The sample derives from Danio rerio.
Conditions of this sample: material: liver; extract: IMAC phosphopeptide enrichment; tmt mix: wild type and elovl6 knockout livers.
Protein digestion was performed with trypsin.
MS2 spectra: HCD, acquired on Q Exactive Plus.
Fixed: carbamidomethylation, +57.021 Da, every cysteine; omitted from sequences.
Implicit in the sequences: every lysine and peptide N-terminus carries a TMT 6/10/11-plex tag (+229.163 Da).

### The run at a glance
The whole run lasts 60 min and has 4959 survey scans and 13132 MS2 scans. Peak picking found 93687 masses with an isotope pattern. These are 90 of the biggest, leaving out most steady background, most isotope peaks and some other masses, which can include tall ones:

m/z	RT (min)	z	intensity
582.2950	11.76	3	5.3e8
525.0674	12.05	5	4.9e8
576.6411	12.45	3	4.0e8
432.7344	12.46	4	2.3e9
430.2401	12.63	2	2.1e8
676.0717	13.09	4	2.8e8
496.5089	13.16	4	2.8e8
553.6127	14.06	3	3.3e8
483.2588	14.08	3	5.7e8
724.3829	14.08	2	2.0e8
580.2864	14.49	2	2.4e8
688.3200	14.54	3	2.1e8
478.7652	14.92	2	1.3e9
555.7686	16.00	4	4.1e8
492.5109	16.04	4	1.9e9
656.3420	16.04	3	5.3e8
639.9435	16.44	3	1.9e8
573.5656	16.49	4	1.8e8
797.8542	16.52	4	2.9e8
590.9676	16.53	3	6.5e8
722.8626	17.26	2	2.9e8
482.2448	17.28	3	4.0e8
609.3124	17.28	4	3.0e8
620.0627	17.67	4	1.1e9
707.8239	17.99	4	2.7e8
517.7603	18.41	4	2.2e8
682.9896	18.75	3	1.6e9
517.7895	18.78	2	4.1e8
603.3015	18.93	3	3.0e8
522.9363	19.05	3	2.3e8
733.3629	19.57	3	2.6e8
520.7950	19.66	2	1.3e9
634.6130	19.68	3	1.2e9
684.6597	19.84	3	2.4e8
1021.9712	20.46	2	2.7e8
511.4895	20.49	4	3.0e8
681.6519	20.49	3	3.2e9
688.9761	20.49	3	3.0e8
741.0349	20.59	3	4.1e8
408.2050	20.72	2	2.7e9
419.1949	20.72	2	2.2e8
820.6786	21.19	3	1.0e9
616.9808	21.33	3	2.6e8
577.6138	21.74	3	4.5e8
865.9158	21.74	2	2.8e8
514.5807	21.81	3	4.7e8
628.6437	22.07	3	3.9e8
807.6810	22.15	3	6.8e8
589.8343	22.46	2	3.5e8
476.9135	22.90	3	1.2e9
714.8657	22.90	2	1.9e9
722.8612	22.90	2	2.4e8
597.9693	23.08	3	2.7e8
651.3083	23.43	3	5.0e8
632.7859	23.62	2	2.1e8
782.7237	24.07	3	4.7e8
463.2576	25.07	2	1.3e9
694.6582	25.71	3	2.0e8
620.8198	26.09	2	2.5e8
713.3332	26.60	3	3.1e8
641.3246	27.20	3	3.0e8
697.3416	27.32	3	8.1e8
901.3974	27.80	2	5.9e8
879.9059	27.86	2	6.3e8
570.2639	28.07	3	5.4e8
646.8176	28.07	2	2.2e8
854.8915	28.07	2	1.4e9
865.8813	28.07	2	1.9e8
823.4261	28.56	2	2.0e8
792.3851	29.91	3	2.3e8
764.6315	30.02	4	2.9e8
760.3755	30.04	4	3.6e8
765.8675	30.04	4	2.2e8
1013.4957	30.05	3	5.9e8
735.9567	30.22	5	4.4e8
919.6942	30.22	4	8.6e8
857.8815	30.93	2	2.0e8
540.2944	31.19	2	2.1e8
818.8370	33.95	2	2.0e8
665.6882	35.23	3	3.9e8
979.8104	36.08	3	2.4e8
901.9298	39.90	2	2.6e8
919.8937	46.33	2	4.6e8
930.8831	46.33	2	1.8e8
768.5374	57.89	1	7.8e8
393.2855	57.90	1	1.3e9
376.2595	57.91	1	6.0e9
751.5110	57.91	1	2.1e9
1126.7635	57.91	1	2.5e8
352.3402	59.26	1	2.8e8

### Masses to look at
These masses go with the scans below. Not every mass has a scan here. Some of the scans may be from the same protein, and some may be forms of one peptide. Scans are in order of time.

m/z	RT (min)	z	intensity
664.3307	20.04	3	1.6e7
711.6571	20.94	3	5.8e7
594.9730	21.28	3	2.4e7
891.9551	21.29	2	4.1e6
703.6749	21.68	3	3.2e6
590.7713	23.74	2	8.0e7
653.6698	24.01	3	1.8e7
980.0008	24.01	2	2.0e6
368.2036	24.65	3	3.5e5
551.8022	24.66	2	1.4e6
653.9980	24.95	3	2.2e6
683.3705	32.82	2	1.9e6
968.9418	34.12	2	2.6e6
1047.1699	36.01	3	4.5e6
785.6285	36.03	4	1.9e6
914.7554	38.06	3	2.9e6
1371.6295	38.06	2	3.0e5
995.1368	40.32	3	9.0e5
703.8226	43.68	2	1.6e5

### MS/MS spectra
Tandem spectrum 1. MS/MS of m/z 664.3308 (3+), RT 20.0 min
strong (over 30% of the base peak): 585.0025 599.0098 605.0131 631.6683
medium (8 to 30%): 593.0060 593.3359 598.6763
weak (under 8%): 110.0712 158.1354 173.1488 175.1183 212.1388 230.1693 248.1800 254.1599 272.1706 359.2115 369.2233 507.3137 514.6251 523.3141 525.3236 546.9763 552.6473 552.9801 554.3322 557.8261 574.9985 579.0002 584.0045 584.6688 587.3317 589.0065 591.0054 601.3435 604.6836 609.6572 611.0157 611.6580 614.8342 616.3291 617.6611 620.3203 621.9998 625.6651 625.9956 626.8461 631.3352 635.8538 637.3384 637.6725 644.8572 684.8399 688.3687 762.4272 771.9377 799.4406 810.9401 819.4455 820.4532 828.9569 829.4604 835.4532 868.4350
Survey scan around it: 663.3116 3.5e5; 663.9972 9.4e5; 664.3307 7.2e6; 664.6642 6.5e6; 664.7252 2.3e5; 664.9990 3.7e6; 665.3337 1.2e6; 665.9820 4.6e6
Peak annotations:
- y1, 175.12
- tag ion, 230.17
- y2-H2O, 254.16
- y2, 272.17
- b1, 359.21
- y4-H2O, 507.31
- b5^2+, 523.31
- y4, 525.32
- b6-H3PO4^2+, 557.83
- b7-H3PO4^2+, 601.34
- precursor-H3PO4^3+, 631.67
- b8-H3PO4^2+, 684.84
- b4, 688.37
Putative peptide: ESLEKS(+79.97)SS(+79.97)PRPR (confidence 0.80); alternatively ESLEKSS(+79.97)S(+79.97)PRPR (confidence 0.15)
Protein: RB1-inducible coiled-coil protein 1 (rb1cc1, A0AC58IS89)

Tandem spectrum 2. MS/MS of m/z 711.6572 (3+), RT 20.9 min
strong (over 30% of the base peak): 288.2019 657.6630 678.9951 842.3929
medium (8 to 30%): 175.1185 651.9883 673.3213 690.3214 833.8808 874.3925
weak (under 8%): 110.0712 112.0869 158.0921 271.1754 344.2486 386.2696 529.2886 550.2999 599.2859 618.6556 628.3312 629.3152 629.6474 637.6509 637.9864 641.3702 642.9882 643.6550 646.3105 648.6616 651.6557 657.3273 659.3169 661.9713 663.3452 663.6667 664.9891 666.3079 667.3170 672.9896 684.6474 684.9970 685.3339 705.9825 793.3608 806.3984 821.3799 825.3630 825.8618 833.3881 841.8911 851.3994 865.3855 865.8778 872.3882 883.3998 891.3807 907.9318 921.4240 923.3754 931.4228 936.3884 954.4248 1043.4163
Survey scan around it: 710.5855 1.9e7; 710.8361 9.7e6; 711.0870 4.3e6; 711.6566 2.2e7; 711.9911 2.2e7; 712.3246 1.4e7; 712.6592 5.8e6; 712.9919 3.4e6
Peak annotations:
- immonium R-NH3, 112.09
- y1-NH3, 158.09
- y1, 175.12
- y2-NH3, 271.18
- y2, 288.20
- b1, 386.27
- b8-H3PO4^2+, 550.30
- b8^2+, 599.29
- b3-H3PO4, 641.37
- b10-H3PO4^2+, 663.35
- precursor-H3PO4^3+, 679.00
- precursor-CH4SO^3+, 690.32
- precursor-NH3^3+, 705.98
- y14-H3PO4^2+, 825.36
- y14-H3PO4^2+ isotope, 825.86
- y7-CH4SO, 872.39
- b13-H3PO4^2+, 874.39
- b13^2+, 923.38
- y7, 936.39
Putative peptide: RWS(+79.97)TSGGRPEM(+15.99)CDLR (confidence 0.45); alternatively RWSTS(+79.97)GGRPEM(+15.99)CDLR (confidence 0.35); alternatively RWST(+79.97)SGGRPEM(+15.99)CDLR (confidence 0.15)
Protein: Uncharacterized protein isoform X1 (LOC100329848, A0AC58IZY6)

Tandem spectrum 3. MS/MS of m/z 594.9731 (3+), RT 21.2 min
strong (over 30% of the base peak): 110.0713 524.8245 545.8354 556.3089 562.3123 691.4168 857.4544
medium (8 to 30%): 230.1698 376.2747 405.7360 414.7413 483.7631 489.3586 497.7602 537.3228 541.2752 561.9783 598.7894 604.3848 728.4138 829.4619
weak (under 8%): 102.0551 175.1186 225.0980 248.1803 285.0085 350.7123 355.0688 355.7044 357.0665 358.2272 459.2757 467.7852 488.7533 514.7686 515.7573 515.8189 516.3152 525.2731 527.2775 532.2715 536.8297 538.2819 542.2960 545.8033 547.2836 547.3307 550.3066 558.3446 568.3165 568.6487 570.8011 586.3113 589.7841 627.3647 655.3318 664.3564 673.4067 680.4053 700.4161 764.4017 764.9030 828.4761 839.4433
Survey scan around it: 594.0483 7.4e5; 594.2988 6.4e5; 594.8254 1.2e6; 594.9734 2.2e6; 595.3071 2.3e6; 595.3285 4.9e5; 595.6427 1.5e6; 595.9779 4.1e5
Peak annotations:
- immonium E, 102.06
- immonium H, 110.07
- HS internal, 225.10
- tag ion, 230.17
- b1, 358.23
- y1, 376.27
- y5-H2O^2+, 405.74
- y5^2+, 414.74
- b2, 459.28
- y2, 489.36
- b7-H3PO4^2+, 497.76
- b8-H3PO4^2+, 541.28
- b3, 558.34
- precursor-H3PO4^3+, 562.31
- b9-H3PO4^2+, 598.79
- y3, 604.38
- b4-H3PO4, 627.36
- b10-H3PO4^2+, 655.33
- y10-H3PO4^2+, 664.36
- y4-H2O, 673.41
- y4, 691.42
- b5-H3PO4, 728.41
- y5, 828.48
- b6-H3PO4, 857.45
Putative peptide: QTVS(+79.97)TEHSDLK (confidence 0.75); alternatively QTVST(+79.97)EHSDLK (confidence 0.20)
Protein: Src substrate cortactin (cttn, A0AB13ABE6)

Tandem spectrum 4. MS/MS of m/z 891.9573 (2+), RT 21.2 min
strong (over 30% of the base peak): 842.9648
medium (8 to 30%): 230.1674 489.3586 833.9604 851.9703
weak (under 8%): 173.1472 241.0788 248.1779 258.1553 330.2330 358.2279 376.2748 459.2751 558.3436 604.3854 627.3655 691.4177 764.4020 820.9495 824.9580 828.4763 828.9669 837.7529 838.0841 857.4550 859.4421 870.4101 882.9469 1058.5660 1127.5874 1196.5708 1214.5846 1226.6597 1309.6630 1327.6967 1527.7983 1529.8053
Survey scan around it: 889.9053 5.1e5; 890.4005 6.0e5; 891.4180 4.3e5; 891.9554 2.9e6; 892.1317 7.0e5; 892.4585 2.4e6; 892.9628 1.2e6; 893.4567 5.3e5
Peak annotations:
- tag ion, 230.17
- a1, 330.23
- b1, 358.23
- y1, 376.27
- b2, 459.28
- y2, 489.36
- b3, 558.34
- y3, 604.39
- b4-H3PO4, 627.37
- y4, 691.42
- y5, 828.48
- precursor-H3PO4^2+, 842.96
- b6-H3PO4, 857.46
- precursor-H2O^2+, 882.95
- y7, 1058.57
- y8-H3PO4, 1127.59
- b9-H3PO4, 1196.57
- y9-H3PO4, 1226.66
- b10-H3PO4, 1309.66
- y10-H3PO4, 1327.70
Putative peptide: QTVS(+79.97)TEHSDLK (confidence 0.98)
Protein: Src substrate cortactin (cttn, A0AB13ABE6)

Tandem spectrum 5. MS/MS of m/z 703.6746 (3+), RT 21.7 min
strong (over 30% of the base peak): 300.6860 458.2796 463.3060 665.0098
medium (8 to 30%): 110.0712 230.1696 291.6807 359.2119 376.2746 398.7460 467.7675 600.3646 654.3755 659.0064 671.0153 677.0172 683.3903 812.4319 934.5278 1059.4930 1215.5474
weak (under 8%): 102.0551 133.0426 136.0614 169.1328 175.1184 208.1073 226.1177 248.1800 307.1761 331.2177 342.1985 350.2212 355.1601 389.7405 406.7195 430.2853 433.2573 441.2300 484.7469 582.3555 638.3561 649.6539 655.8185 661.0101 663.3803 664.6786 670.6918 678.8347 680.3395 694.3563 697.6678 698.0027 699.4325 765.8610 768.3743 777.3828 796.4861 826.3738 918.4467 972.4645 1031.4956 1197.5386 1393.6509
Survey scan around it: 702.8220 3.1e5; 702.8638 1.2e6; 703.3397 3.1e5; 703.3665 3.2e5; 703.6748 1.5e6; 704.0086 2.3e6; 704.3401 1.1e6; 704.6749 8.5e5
Peak annotations:
- immonium E, 102.06
- immonium H, 110.07
- immonium C(cam), 133.04
- PQ internal, 226.12
- tag ion, 230.17
- y3-H2O^2+, 291.68
- y3^2+, 300.69
- a1, 331.22
- y4^2+, 350.22
- PQE internal, 355.16
- b1, 359.21
- y1, 376.27
- y5-H2O^2+, 389.74
- y5^2+, 398.75
- a2, 430.29
- y6-H3PO4^2+, 433.26
- b2, 458.28
- y2, 463.31
- y3-H2O, 582.36
- y3, 600.36
- precursor-H3PO4^3+, 671.02
- b4, 683.39
- precursor-H2O^3+, 697.67
- precursor-NH3^3+, 698.00
- y4, 699.43
- y12-H3PO4^2+, 777.38
- y5, 796.49
- b5, 812.43
- y12^2+, 826.37
- b6, 972.46
- a7, 1031.50
- b7, 1059.49
- b9-H3PO4, 1215.55
Putative peptide: EVPQECSSS(+79.97)PVHSK (confidence 0.95)
Protein: Histone-lysine N-methyltransferase (kmt2a, F1QL52)

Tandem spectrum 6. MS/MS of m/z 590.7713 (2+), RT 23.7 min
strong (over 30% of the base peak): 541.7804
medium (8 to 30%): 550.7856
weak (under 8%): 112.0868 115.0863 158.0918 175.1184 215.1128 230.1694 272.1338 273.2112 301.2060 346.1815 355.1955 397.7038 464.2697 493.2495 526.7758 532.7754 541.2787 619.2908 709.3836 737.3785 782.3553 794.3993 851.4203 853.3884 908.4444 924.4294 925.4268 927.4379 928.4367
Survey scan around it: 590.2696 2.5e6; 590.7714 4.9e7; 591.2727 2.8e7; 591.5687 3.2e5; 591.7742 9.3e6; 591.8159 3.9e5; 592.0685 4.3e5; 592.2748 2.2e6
Peak annotations:
- immonium R-NH3, 112.09
- y1-NH3, 158.09
- y1, 175.12
- y2-NH3, 215.11
- tag ion, 230.17
- y3-NH3, 272.13
- a1, 273.21
- b1, 301.21
- y4, 346.18
- b2, 464.27
- y5, 493.25
- precursor-H3PO4^2+, 541.78
- y7-H3PO4, 619.29
- b5-H3PO4, 737.38
- y8-H3PO4, 782.36
- b6-H3PO4, 794.40
- b7-H3PO4, 851.42
- b8-H3PO4, 908.44
Putative peptide: AYGS(+79.97)FGGGR (confidence 0.99)
Protein: Eukaryotic translation initiation factor 4H (eif4h, F1QYM4)

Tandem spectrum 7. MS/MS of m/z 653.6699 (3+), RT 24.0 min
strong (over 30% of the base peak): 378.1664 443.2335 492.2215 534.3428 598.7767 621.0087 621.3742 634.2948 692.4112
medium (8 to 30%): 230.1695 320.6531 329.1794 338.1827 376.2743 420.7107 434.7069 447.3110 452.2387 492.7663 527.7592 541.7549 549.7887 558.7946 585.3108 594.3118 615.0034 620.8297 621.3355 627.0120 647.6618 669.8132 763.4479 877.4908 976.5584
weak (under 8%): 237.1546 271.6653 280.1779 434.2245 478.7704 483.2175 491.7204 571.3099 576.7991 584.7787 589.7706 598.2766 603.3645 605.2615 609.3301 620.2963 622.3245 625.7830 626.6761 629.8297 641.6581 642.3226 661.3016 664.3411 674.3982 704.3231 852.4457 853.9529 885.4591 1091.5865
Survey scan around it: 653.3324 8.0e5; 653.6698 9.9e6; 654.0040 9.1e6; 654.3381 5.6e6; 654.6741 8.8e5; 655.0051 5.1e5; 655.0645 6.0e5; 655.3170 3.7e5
Peak annotations:
- tag ion, 230.17
- b2^2+, 237.15
- b3-H3PO4^2+, 271.67
- b3^2+, 320.65
- b4-H3PO4^2+, 329.18
- y1, 376.27
- b4^2+, 378.17
- b5^2+, 434.71
- b6-H3PO4^2+, 443.23
- y2, 447.31
- b6-H2O^2+, 483.22
- b6^2+, 492.22
- b7-H3PO4^2+, 492.77
- y3, 534.34
- b7^2+, 541.75
- b8-H3PO4^2+, 549.79
- b9-H3PO4^2+, 585.31
- b8-H2O^2+, 589.77
- b8^2+, 598.78
- y4-H2O, 603.36
- b10-H3PO4^2+, 620.83
- precursor-H3PO4^3+, 621.01
- y4, 621.37
- b9-NH3^2+, 625.78
- b9^2+, 634.29
- precursor-H2O^3+, 647.66
- b10-NH3^2+, 661.30
- b11-H3PO4^2+, 664.34
- b10^2+, 669.81
- y5-H2O, 674.40
- y5, 692.41
- b11-H2O^2+, 704.32
- y6, 763.45
- y7, 877.49
- b6-H3PO4, 885.46
- y8, 976.56
- y9, 1091.59
Putative peptide: SRS(+79.97)DIDVNAASSAK (confidence 0.50); alternatively S(+79.97)RSDIDVNAASSAK (confidence 0.45)
Protein: CLIP-associating protein 1a isoform X22 (clasp1a, A0AB32U1F3)

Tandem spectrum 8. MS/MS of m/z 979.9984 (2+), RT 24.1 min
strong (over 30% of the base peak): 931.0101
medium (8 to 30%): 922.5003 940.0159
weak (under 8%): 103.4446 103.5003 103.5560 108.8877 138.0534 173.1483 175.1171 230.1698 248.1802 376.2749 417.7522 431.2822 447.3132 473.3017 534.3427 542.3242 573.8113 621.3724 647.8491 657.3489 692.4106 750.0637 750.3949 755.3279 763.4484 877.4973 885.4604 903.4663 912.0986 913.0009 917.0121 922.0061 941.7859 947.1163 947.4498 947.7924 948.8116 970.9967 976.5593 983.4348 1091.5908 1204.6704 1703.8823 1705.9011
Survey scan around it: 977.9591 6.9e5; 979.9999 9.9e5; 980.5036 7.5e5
Peak annotations:
- tag ion, 230.17
- y1, 376.27
- y2, 447.31
- b2, 473.30
- y3, 534.34
- b3-H3PO4, 542.32
- y4, 621.37
- b4-H3PO4, 657.35
- y5, 692.41
- b4, 755.33
- y6, 763.45
- y7, 877.50
- b6-H3PO4, 885.46
- precursor-H3PO4^2+, 931.01
- precursor-H2O^2+, 971.00
- y8, 976.56
- b6, 983.43
- y9, 1091.59
- y10, 1204.67
Putative peptide: SRS(+79.97)DIDVNAASSAK (confidence 0.90); alternatively S(+79.97)RSDIDVNAASSAK (confidence 0.05)
Protein: CLIP-associating protein 1a isoform X22 (clasp1a, A0AB32U1F3)

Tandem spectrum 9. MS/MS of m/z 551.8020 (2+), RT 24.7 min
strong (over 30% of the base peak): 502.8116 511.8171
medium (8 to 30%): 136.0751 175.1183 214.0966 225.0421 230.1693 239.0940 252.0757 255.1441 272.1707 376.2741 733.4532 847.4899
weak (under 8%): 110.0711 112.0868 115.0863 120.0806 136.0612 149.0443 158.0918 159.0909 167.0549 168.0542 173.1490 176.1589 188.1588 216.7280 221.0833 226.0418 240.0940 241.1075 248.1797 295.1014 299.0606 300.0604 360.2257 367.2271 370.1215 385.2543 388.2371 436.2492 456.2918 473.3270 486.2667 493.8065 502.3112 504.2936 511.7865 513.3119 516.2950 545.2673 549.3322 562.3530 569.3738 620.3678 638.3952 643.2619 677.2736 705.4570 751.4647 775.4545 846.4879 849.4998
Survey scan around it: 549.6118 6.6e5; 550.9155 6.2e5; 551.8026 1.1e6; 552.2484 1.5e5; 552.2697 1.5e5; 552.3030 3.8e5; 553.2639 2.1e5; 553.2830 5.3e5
Peak annotations:
- immonium H, 110.07
- immonium R-NH3, 112.09
- y1-NH3, 158.09
- y1, 175.12
- tag ion, 230.17
- y2-NH3, 255.14
- y2, 272.17
- b1, 367.23
- y3, 385.25
- b2-H3PO4, 436.25
- y4, 456.29
- precursor-H3PO4^2+, 502.81
- b3-H3PO4, 549.33
- y5, 569.37
- b4-H3PO4, 620.37
- y6-H3PO4, 638.40
- b5-H3PO4, 733.45
Putative peptide: HS(+79.97)LALPR (confidence 0.98)
Protein: Protein Jumonji (jarid2b, Q1LVC2) (or a close relative)

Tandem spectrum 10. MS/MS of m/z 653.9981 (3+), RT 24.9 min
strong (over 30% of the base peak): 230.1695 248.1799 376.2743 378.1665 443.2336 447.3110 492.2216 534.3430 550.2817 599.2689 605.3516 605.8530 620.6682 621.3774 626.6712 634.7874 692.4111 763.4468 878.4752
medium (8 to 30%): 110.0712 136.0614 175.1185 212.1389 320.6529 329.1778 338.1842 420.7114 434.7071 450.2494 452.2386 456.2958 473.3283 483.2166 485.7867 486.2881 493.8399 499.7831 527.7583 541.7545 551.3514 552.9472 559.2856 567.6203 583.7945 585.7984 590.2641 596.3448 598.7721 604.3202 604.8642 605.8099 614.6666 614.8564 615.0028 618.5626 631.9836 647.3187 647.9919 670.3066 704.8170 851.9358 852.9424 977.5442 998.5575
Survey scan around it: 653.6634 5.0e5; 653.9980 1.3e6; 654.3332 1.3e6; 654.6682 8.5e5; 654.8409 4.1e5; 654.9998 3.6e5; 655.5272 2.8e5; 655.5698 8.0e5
Compared with scan 8, the neutral mass is about 0.99 Da heavier. Recurring here: that scan's y1, y2, y3, y4, y5 and y6. Shifted by that mass: that scan's y7 to 878.48, y8 to 977.54.
Peak annotations:
- tag ion, 230.17
- b3^2+, 320.65
- b4-H3PO4^2+, 329.18
- y1, 376.27
- b4^2+, 378.17
- b5^2+, 434.71
- b6-H3PO4^2+, 443.23
- y2, 447.31
- b6-H2O^2+, 483.22
- b6^2+, 492.22
- y3, 534.34
- b7^2+, 541.75
- b8-H3PO4^2+, 550.28
- b9-H3PO4^2+, 585.80
- b8-H2O^2+, 590.26
- b8^2+, 599.27
- y4, 621.38
- b9^2+, 634.79
- precursor-H2O^3+, 647.99
- b10^2+, 670.31
- y5, 692.41
- b11-H2O^2+, 704.82
- y6, 763.45
- y7, 878.48
- y8, 977.54
Putative peptide: S(+79.97)RSDIDVN(+0.98)AASSAK (confidence 0.90)
Protein: CLIP-associating protein 1a isoform X22 (clasp1a, A0AB32U1F3)

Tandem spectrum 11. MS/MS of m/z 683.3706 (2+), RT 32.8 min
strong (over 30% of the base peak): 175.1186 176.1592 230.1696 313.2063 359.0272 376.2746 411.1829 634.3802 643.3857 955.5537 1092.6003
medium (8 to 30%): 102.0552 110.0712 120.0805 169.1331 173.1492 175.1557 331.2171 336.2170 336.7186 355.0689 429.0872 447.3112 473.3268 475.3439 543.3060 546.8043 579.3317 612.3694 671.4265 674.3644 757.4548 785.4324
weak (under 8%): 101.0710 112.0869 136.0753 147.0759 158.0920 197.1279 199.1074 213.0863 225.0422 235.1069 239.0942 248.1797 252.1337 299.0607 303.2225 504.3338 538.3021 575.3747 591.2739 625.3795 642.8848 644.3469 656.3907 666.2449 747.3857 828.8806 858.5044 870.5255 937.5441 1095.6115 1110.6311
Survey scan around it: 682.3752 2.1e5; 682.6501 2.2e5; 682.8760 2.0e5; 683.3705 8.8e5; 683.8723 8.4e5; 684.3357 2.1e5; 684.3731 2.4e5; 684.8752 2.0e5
Peak annotations:
- immonium R-NH3, 112.09
- y1-NH3, 158.09
- y1, 175.12
- tag ion, 230.17
- b1, 411.18
- b3-H2O, 591.27
- precursor-H3PO4^2+, 634.38
- precursor-H2O^2+, 674.36
- y7, 757.45
- y8, 858.50
- y9-H2O, 937.54
- y9, 955.55
Putative peptide: T(+79.97)PTPSTALLR (confidence 0.75); alternatively something unlisted (confidence 0.25)
Protein: Probable helicase with zinc finger domain (helz, Q6NYU2), if the peptide is right

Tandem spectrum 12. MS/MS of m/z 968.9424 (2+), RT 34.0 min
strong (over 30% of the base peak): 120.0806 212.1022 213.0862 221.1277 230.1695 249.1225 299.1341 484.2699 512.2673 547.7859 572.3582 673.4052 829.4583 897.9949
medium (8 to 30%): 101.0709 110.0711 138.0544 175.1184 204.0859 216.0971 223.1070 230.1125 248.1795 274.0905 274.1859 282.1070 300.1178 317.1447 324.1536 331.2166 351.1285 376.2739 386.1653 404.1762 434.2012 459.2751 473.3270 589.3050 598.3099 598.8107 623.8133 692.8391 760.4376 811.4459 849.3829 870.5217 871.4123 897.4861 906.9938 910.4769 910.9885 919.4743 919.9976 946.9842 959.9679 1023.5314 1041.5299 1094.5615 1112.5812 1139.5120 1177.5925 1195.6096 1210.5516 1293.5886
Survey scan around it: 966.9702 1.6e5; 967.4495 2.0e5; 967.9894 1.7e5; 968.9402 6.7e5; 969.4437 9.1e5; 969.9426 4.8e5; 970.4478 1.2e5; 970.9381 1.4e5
Peak annotations:
- immonium Q, 101.07
- immonium F, 120.08
- y2, 223.11
- tag ion, 230.17
- SQT-H2O internal, 299.13
- SQT internal, 317.14
- y3, 324.15
- b1, 331.22
- TSSQ internal, 404.18
- y4-H2O, 434.20
- b2, 459.28
- b3, 572.36
- b4, 673.41
- b5, 760.44
- b6-H3PO4, 829.46
- b8-H3PO4, 1041.53
- b9-H3PO4, 1112.58
- b8, 1139.51
- b9, 1210.55
- b10-H2O, 1293.59
Putative peptide: TQLTSS(+79.97)PDATSSQTFG (confidence 0.98)
Protein: Zinc finger protein 148 (znf148, A0MS83)

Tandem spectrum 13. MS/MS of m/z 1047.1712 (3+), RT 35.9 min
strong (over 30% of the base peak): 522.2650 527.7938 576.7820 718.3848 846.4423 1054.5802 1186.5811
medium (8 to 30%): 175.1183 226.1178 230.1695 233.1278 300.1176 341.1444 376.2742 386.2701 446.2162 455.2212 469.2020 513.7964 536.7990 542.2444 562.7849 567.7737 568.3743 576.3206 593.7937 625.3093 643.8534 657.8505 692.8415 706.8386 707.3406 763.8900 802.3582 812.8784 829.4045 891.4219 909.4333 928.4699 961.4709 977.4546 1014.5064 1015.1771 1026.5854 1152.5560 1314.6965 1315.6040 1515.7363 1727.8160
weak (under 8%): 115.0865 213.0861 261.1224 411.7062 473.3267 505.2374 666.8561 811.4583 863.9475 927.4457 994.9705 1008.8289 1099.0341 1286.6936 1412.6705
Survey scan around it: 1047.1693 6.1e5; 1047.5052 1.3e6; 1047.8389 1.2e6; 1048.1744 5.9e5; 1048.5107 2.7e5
Peak annotations:
- y1, 175.12
- PD internal, 213.09
- PQ internal, 226.12
- tag ion, 230.17
- PY-CO internal, 233.13
- PY internal, 261.12
- PDS internal, 300.12
- PQD internal, 341.14
- b1, 386.27
- b6-H2O^2+, 455.22
- PQDQ internal, 469.20
- y4-NH3, 505.24
- y4, 522.27
- b8-H3PO4^2+, 527.79
- PDSLE internal, 542.24
- b8-H2O^2+, 567.77
- b3-H2O, 568.37
- b9-H3PO4^2+, 576.32
- b8^2+, 576.78
- y10^2+, 593.79
- b9^2+, 625.31
- b10-H3PO4^2+, 657.85
- b10^2+, 706.84
- b10^2+ isotope, 707.34
- y6, 718.38
- b12-H3PO4^2+, 763.89
- b12^2+, 812.88
- y7, 846.44
- b14-H3PO4^2+, 863.95
- b6-H2O, 909.43
- b6, 927.45
- b15-H3PO4^2+, 928.47
- y8, 961.47
- b15^2+, 977.45
- precursor-H3PO4^3+, 1014.51
- b8-H3PO4, 1054.58
- b8, 1152.56
- y10, 1186.58
- b10-H3PO4, 1314.70
- b10, 1412.67
- y13, 1515.74
- y15, 1727.82
Putative peptide: RISSSS(+79.97)PQPYPDSLEPQDQPVPSYR (confidence 0.45); alternatively RIS(+79.97)SSSPQPYPDSLEPQDQPVPSYR (confidence 0.30); alternatively RISS(+79.97)SSPQPYPDSLEPQDQPVPSYR (confidence 0.15); alternatively RISSS(+79.97)SPQPYPDSLEPQDQPVPSYR (confidence 0.10)
Protein: Probable helicase with zinc finger domain (helz, Q6NYU2)

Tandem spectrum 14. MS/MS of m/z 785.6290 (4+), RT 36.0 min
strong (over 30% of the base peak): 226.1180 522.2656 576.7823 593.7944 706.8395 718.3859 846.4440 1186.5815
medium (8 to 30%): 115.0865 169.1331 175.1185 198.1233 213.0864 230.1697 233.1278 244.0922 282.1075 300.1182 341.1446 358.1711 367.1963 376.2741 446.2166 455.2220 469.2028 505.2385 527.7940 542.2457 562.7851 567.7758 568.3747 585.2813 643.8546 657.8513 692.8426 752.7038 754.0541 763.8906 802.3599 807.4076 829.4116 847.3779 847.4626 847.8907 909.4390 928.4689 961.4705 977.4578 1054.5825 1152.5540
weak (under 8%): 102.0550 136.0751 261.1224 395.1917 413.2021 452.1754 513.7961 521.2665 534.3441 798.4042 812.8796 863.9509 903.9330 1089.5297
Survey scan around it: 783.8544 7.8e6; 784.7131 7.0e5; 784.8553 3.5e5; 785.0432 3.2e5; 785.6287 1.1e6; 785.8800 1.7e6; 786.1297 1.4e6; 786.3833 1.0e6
Peak annotations:
- immonium E, 102.06
- immonium Y, 136.08
- y1, 175.12
- PQ-CO internal, 198.12
- PD internal, 213.09
- PQ internal, 226.12
- tag ion, 230.17
- PY-CO internal, 233.13
- QD internal, 244.09
- PY internal, 261.12
- PDS-H2O internal, 282.11
- PDS internal, 300.12
- PQD internal, 341.14
- PDSL internal, 413.20
- b6-H2O^2+, 455.22
- PQDQ internal, 469.20
- y4-NH3, 505.24
- y4, 522.27
- b8-H3PO4^2+, 527.79
- PDSLE internal, 542.25
- b8-H2O^2+, 567.78
- b3-H2O, 568.37
- b8^2+, 576.78
- y10-NH3^2+, 585.28
- y10^2+, 593.79
- b10-H3PO4^2+, 657.85
- b10^2+, 706.84
- y6, 718.39
- b12-H3PO4^2+, 763.89
- b13-H3PO4^2+, 807.41
- b12^2+, 812.88
- y7-NH3, 829.41
- y7, 846.44
- b14-H3PO4^2+, 863.95
- b14-H2O^2+, 903.93
- b6-H2O, 909.44
- b15-H3PO4^2+, 928.47
- y8, 961.47
- b15^2+, 977.46
- b8-H3PO4, 1054.58
- y9, 1089.53
- b8, 1152.55
- y10, 1186.58
Putative peptide: RISSSS(+79.97)PQPYPDSLEPQDQPVPSYR (confidence 0.55); alternatively RIS(+79.97)SSSPQPYPDSLEPQDQPVPSYR (confidence 0.15); alternatively RISS(+79.97)SSPQPYPDSLEPQDQPVPSYR (confidence 0.15); alternatively RISSS(+79.97)SPQPYPDSLEPQDQPVPSYR (confidence 0.10)
Protein: Probable helicase with zinc finger domain (helz, Q6NYU2)

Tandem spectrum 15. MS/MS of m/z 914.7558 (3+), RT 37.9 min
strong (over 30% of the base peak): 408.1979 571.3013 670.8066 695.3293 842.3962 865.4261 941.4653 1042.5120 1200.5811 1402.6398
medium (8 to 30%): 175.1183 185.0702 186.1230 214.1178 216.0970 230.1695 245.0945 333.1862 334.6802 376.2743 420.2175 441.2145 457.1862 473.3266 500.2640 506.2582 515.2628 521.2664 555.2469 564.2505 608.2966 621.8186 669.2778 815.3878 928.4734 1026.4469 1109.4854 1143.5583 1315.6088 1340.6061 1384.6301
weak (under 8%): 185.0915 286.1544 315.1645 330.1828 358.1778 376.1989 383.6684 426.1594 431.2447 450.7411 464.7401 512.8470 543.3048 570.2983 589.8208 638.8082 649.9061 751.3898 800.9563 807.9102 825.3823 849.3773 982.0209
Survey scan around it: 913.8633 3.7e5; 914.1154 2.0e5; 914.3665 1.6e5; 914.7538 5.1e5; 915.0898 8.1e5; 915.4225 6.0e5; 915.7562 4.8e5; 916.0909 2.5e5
Peak annotations:
- y1, 175.12
- NV-CO internal, 186.12
- NV internal, 214.12
- TN internal, 216.10
- tag ion, 230.17
- PM(+15.99) internal, 245.09
- TNV internal, 315.16
- y3, 333.19
- PM(+15.99)I internal, 358.18
- y4, 420.22
- b2, 431.24
- b3-H3PO4, 500.26
- y5, 521.27
- b4-H3PO4, 571.30
- y6, 608.30
- b4, 669.28
- y7, 695.33
- b6-H3PO4, 815.39
- y8, 842.40
- b7-H3PO4, 928.47
- y9, 941.47
- b7, 1026.45
- y10, 1042.51
- b8-H2O, 1109.49
- y11, 1143.56
- y12, 1200.58
- y13, 1315.61
- b10, 1340.61
- y14-H2O, 1384.63
- y14, 1402.64
Putative peptide: SNS(+79.97)APM(+15.99)ITNVSDGTTVFSSTSSAR (confidence 0.90); alternatively S(+79.97)NSAPM(+15.99)ITNVSDGTTVFSSTSSAR (confidence 0.05)
Protein: P2R1A-PPP2R2A-interacting phosphatase regulator 1 (LOC101883815, A0A8M3AWQ6)

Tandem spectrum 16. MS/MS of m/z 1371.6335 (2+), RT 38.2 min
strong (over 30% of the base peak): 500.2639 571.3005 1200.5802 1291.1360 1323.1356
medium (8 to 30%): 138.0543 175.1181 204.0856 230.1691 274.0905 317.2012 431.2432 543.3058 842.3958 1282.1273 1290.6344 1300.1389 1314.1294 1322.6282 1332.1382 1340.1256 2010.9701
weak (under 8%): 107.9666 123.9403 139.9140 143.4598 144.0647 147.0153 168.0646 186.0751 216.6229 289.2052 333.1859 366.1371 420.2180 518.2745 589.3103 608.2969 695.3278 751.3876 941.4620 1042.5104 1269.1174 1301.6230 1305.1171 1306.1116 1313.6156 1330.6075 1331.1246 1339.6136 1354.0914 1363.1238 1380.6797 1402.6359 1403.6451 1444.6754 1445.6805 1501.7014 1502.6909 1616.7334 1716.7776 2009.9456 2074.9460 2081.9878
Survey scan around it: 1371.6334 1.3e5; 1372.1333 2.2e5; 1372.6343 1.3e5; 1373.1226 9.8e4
Same neutral mass as scan 15, at another charge and at about the same time. The peaks in common include scan 15's y4, y6, y7, y8, y9, y10, y12 and y14.
Peak annotations:
- y1, 175.12
- tag ion, 230.17
- a1, 289.21
- b1, 317.20
- y3, 333.19
- y4, 420.22
- b2, 431.24
- b3-H3PO4, 500.26
- b4-H3PO4, 571.30
- y6, 608.30
- y7, 695.33
- y8, 842.40
- y9, 941.46
- y10, 1042.51
- y12, 1200.58
- precursor-H3PO4^2+, 1322.63
- precursor-CH4SO^2+, 1339.61
- y14, 1402.64
- y14 isotope, 1403.65
- b12-H3PO4, 1444.68
- b12-H3PO4 isotope, 1445.68
- y15, 1501.70
Putative peptide: SNS(+79.97)APM(+15.99)ITNVSDGTTVFSSTSSAR (confidence 0.55); alternatively SNSAPM(+15.99)IT(+79.97)NVSDGTTVFSSTSSAR (confidence 0.40)
Protein: P2R1A-PPP2R2A-interacting phosphatase regulator 1 (LOC101883815, A0A8M3AWQ6)

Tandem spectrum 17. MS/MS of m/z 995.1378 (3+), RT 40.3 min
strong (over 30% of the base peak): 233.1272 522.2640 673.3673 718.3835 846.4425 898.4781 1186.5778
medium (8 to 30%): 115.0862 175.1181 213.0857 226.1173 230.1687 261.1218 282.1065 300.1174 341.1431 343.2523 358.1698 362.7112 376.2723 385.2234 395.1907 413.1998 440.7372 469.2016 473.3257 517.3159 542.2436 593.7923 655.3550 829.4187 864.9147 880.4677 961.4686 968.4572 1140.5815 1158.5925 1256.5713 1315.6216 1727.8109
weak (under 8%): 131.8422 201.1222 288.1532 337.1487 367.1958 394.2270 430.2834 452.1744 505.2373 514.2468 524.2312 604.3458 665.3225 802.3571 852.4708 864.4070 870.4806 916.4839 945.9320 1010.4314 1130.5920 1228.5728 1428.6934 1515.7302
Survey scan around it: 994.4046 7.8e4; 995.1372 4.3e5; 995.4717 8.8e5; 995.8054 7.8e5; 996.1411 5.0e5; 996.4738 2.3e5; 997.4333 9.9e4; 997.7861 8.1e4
Peak annotations:
- y1, 175.12
- SL internal, 201.12
- PD internal, 213.09
- PQ internal, 226.12
- tag ion, 230.17
- PY-CO internal, 233.13
- PY internal, 261.12
- PDS-H2O internal, 282.11
- PDS internal, 300.12
- PQD internal, 341.14
- b1, 343.25
- PDSL internal, 413.20
- b2, 430.28
- PQDQ internal, 469.20
- y4-NH3, 505.24
- b3, 517.32
- y4, 522.26
- PDSLE internal, 542.24
- y10^2+, 593.79
- b4, 604.35
- PQDQPV internal, 665.32
- b5-H3PO4, 673.37
- y6, 718.38
- y7-NH3, 829.42
- y7, 846.44
- y15^2+, 864.41
- y15^2+ isotope, 864.91
- b7-H3PO4, 898.48
- y16^2+, 945.93
- y8, 961.47
- b9-H3PO4, 1158.59
- y10, 1186.58
- y22-H3PO4^2+, 1228.57
- b9, 1256.57
- y11, 1315.62
- y12, 1428.69
- y13, 1515.73
- y15, 1727.81
Putative peptide: ISSSS(+79.97)PQPYPDSLEPQDQPVPSYR (confidence 0.98)
Protein: Probable helicase with zinc finger domain (helz, Q6NYU2)

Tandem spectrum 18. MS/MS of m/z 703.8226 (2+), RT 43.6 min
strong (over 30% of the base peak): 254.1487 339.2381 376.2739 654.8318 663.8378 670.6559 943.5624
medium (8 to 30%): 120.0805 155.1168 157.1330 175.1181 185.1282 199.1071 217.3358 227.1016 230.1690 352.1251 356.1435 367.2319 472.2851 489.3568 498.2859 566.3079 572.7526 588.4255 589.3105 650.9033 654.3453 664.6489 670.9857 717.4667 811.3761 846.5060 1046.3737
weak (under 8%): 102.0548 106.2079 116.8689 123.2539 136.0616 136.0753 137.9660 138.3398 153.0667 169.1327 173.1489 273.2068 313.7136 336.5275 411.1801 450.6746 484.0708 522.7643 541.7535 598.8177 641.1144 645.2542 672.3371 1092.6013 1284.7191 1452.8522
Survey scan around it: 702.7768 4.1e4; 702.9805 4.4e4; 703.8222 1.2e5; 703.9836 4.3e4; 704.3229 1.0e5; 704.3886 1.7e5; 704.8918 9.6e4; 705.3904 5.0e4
Peak annotations: none made
Putative peptide: unknown

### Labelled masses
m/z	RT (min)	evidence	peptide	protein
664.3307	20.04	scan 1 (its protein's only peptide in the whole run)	ESLEKS(+79.97)SS(+79.97)PRPR (site uncertain)	rb1cc1 (rests on one peptide)
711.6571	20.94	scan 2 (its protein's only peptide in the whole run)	RWS(+79.97)TSGGRPEM(+15.99)CDLR (site uncertain)	Uncharacterized protein isoform X1 (A0AC58IZY6) (rests on one peptide)
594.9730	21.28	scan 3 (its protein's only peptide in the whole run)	QTVS(+79.97)TEHSDLK (site uncertain)	cttn (rests on one peptide)
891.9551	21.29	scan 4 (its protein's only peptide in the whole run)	QTVS(+79.97)TEHSDLK	cttn (rests on one peptide)
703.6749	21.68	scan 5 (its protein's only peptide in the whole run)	EVPQECSSS(+79.97)PVHSK	kmt2a (rests on one peptide)
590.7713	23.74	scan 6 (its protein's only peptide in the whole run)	AYGS(+79.97)FGGGR	eif4h (rests on one peptide)
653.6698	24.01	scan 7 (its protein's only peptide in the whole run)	SRS(+79.97)DIDVNAASSAK (site uncertain)	clasp1a (rests on one peptide)
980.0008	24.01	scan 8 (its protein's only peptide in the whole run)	SRS(+79.97)DIDVNAASSAK (site uncertain)	clasp1a (rests on one peptide)
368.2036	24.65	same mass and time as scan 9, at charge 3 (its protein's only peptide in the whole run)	HS(+79.97)LALPR	jarid2b (or a close relative) (rests on one peptide)
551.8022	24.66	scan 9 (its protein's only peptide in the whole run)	HS(+79.97)LALPR	jarid2b (or a close relative) (rests on one peptide)
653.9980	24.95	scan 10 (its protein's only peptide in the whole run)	S(+79.97)RSDIDVN(+0.98)AASSAK	clasp1a (rests on one peptide)
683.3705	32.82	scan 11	T(+79.97)PTPSTALLR (uncertain)	helz, if the peptide is right
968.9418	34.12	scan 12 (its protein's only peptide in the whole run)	TQLTSS(+79.97)PDATSSQTFG	znf148 (rests on one peptide)
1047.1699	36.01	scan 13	RISSSS(+79.97)PQPYPDSLEPQDQPVPSYR (site uncertain)	helz
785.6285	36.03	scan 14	RISSSS(+79.97)PQPYPDSLEPQDQPVPSYR (site uncertain)	helz
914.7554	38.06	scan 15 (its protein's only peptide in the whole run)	SNS(+79.97)APM(+15.99)ITNVSDGTTVFSSTSSAR (site uncertain)	P2R1A-PPP2R2A-interacting phosphatase regulator 1 (A0A8M3AWQ6) (rests on one peptide)
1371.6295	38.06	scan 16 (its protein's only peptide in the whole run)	SNS(+79.97)APM(+15.99)ITNVSDGTTVFSSTSSAR (site uncertain)	P2R1A-PPP2R2A-interacting phosphatase regulator 1 (A0A8M3AWQ6) (rests on one peptide)
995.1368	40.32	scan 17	ISSSS(+79.97)PQPYPDSLEPQDQPVPSYR	helz
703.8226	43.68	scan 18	not assigned	-

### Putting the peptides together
- Scans 13, 14 and 17: 2 peptides of Probable helicase with zinc finger domain (helz, Q6NYU2). These scans cover residues 1682-1706 of its 1860 residues. Scan 11 may belong here too.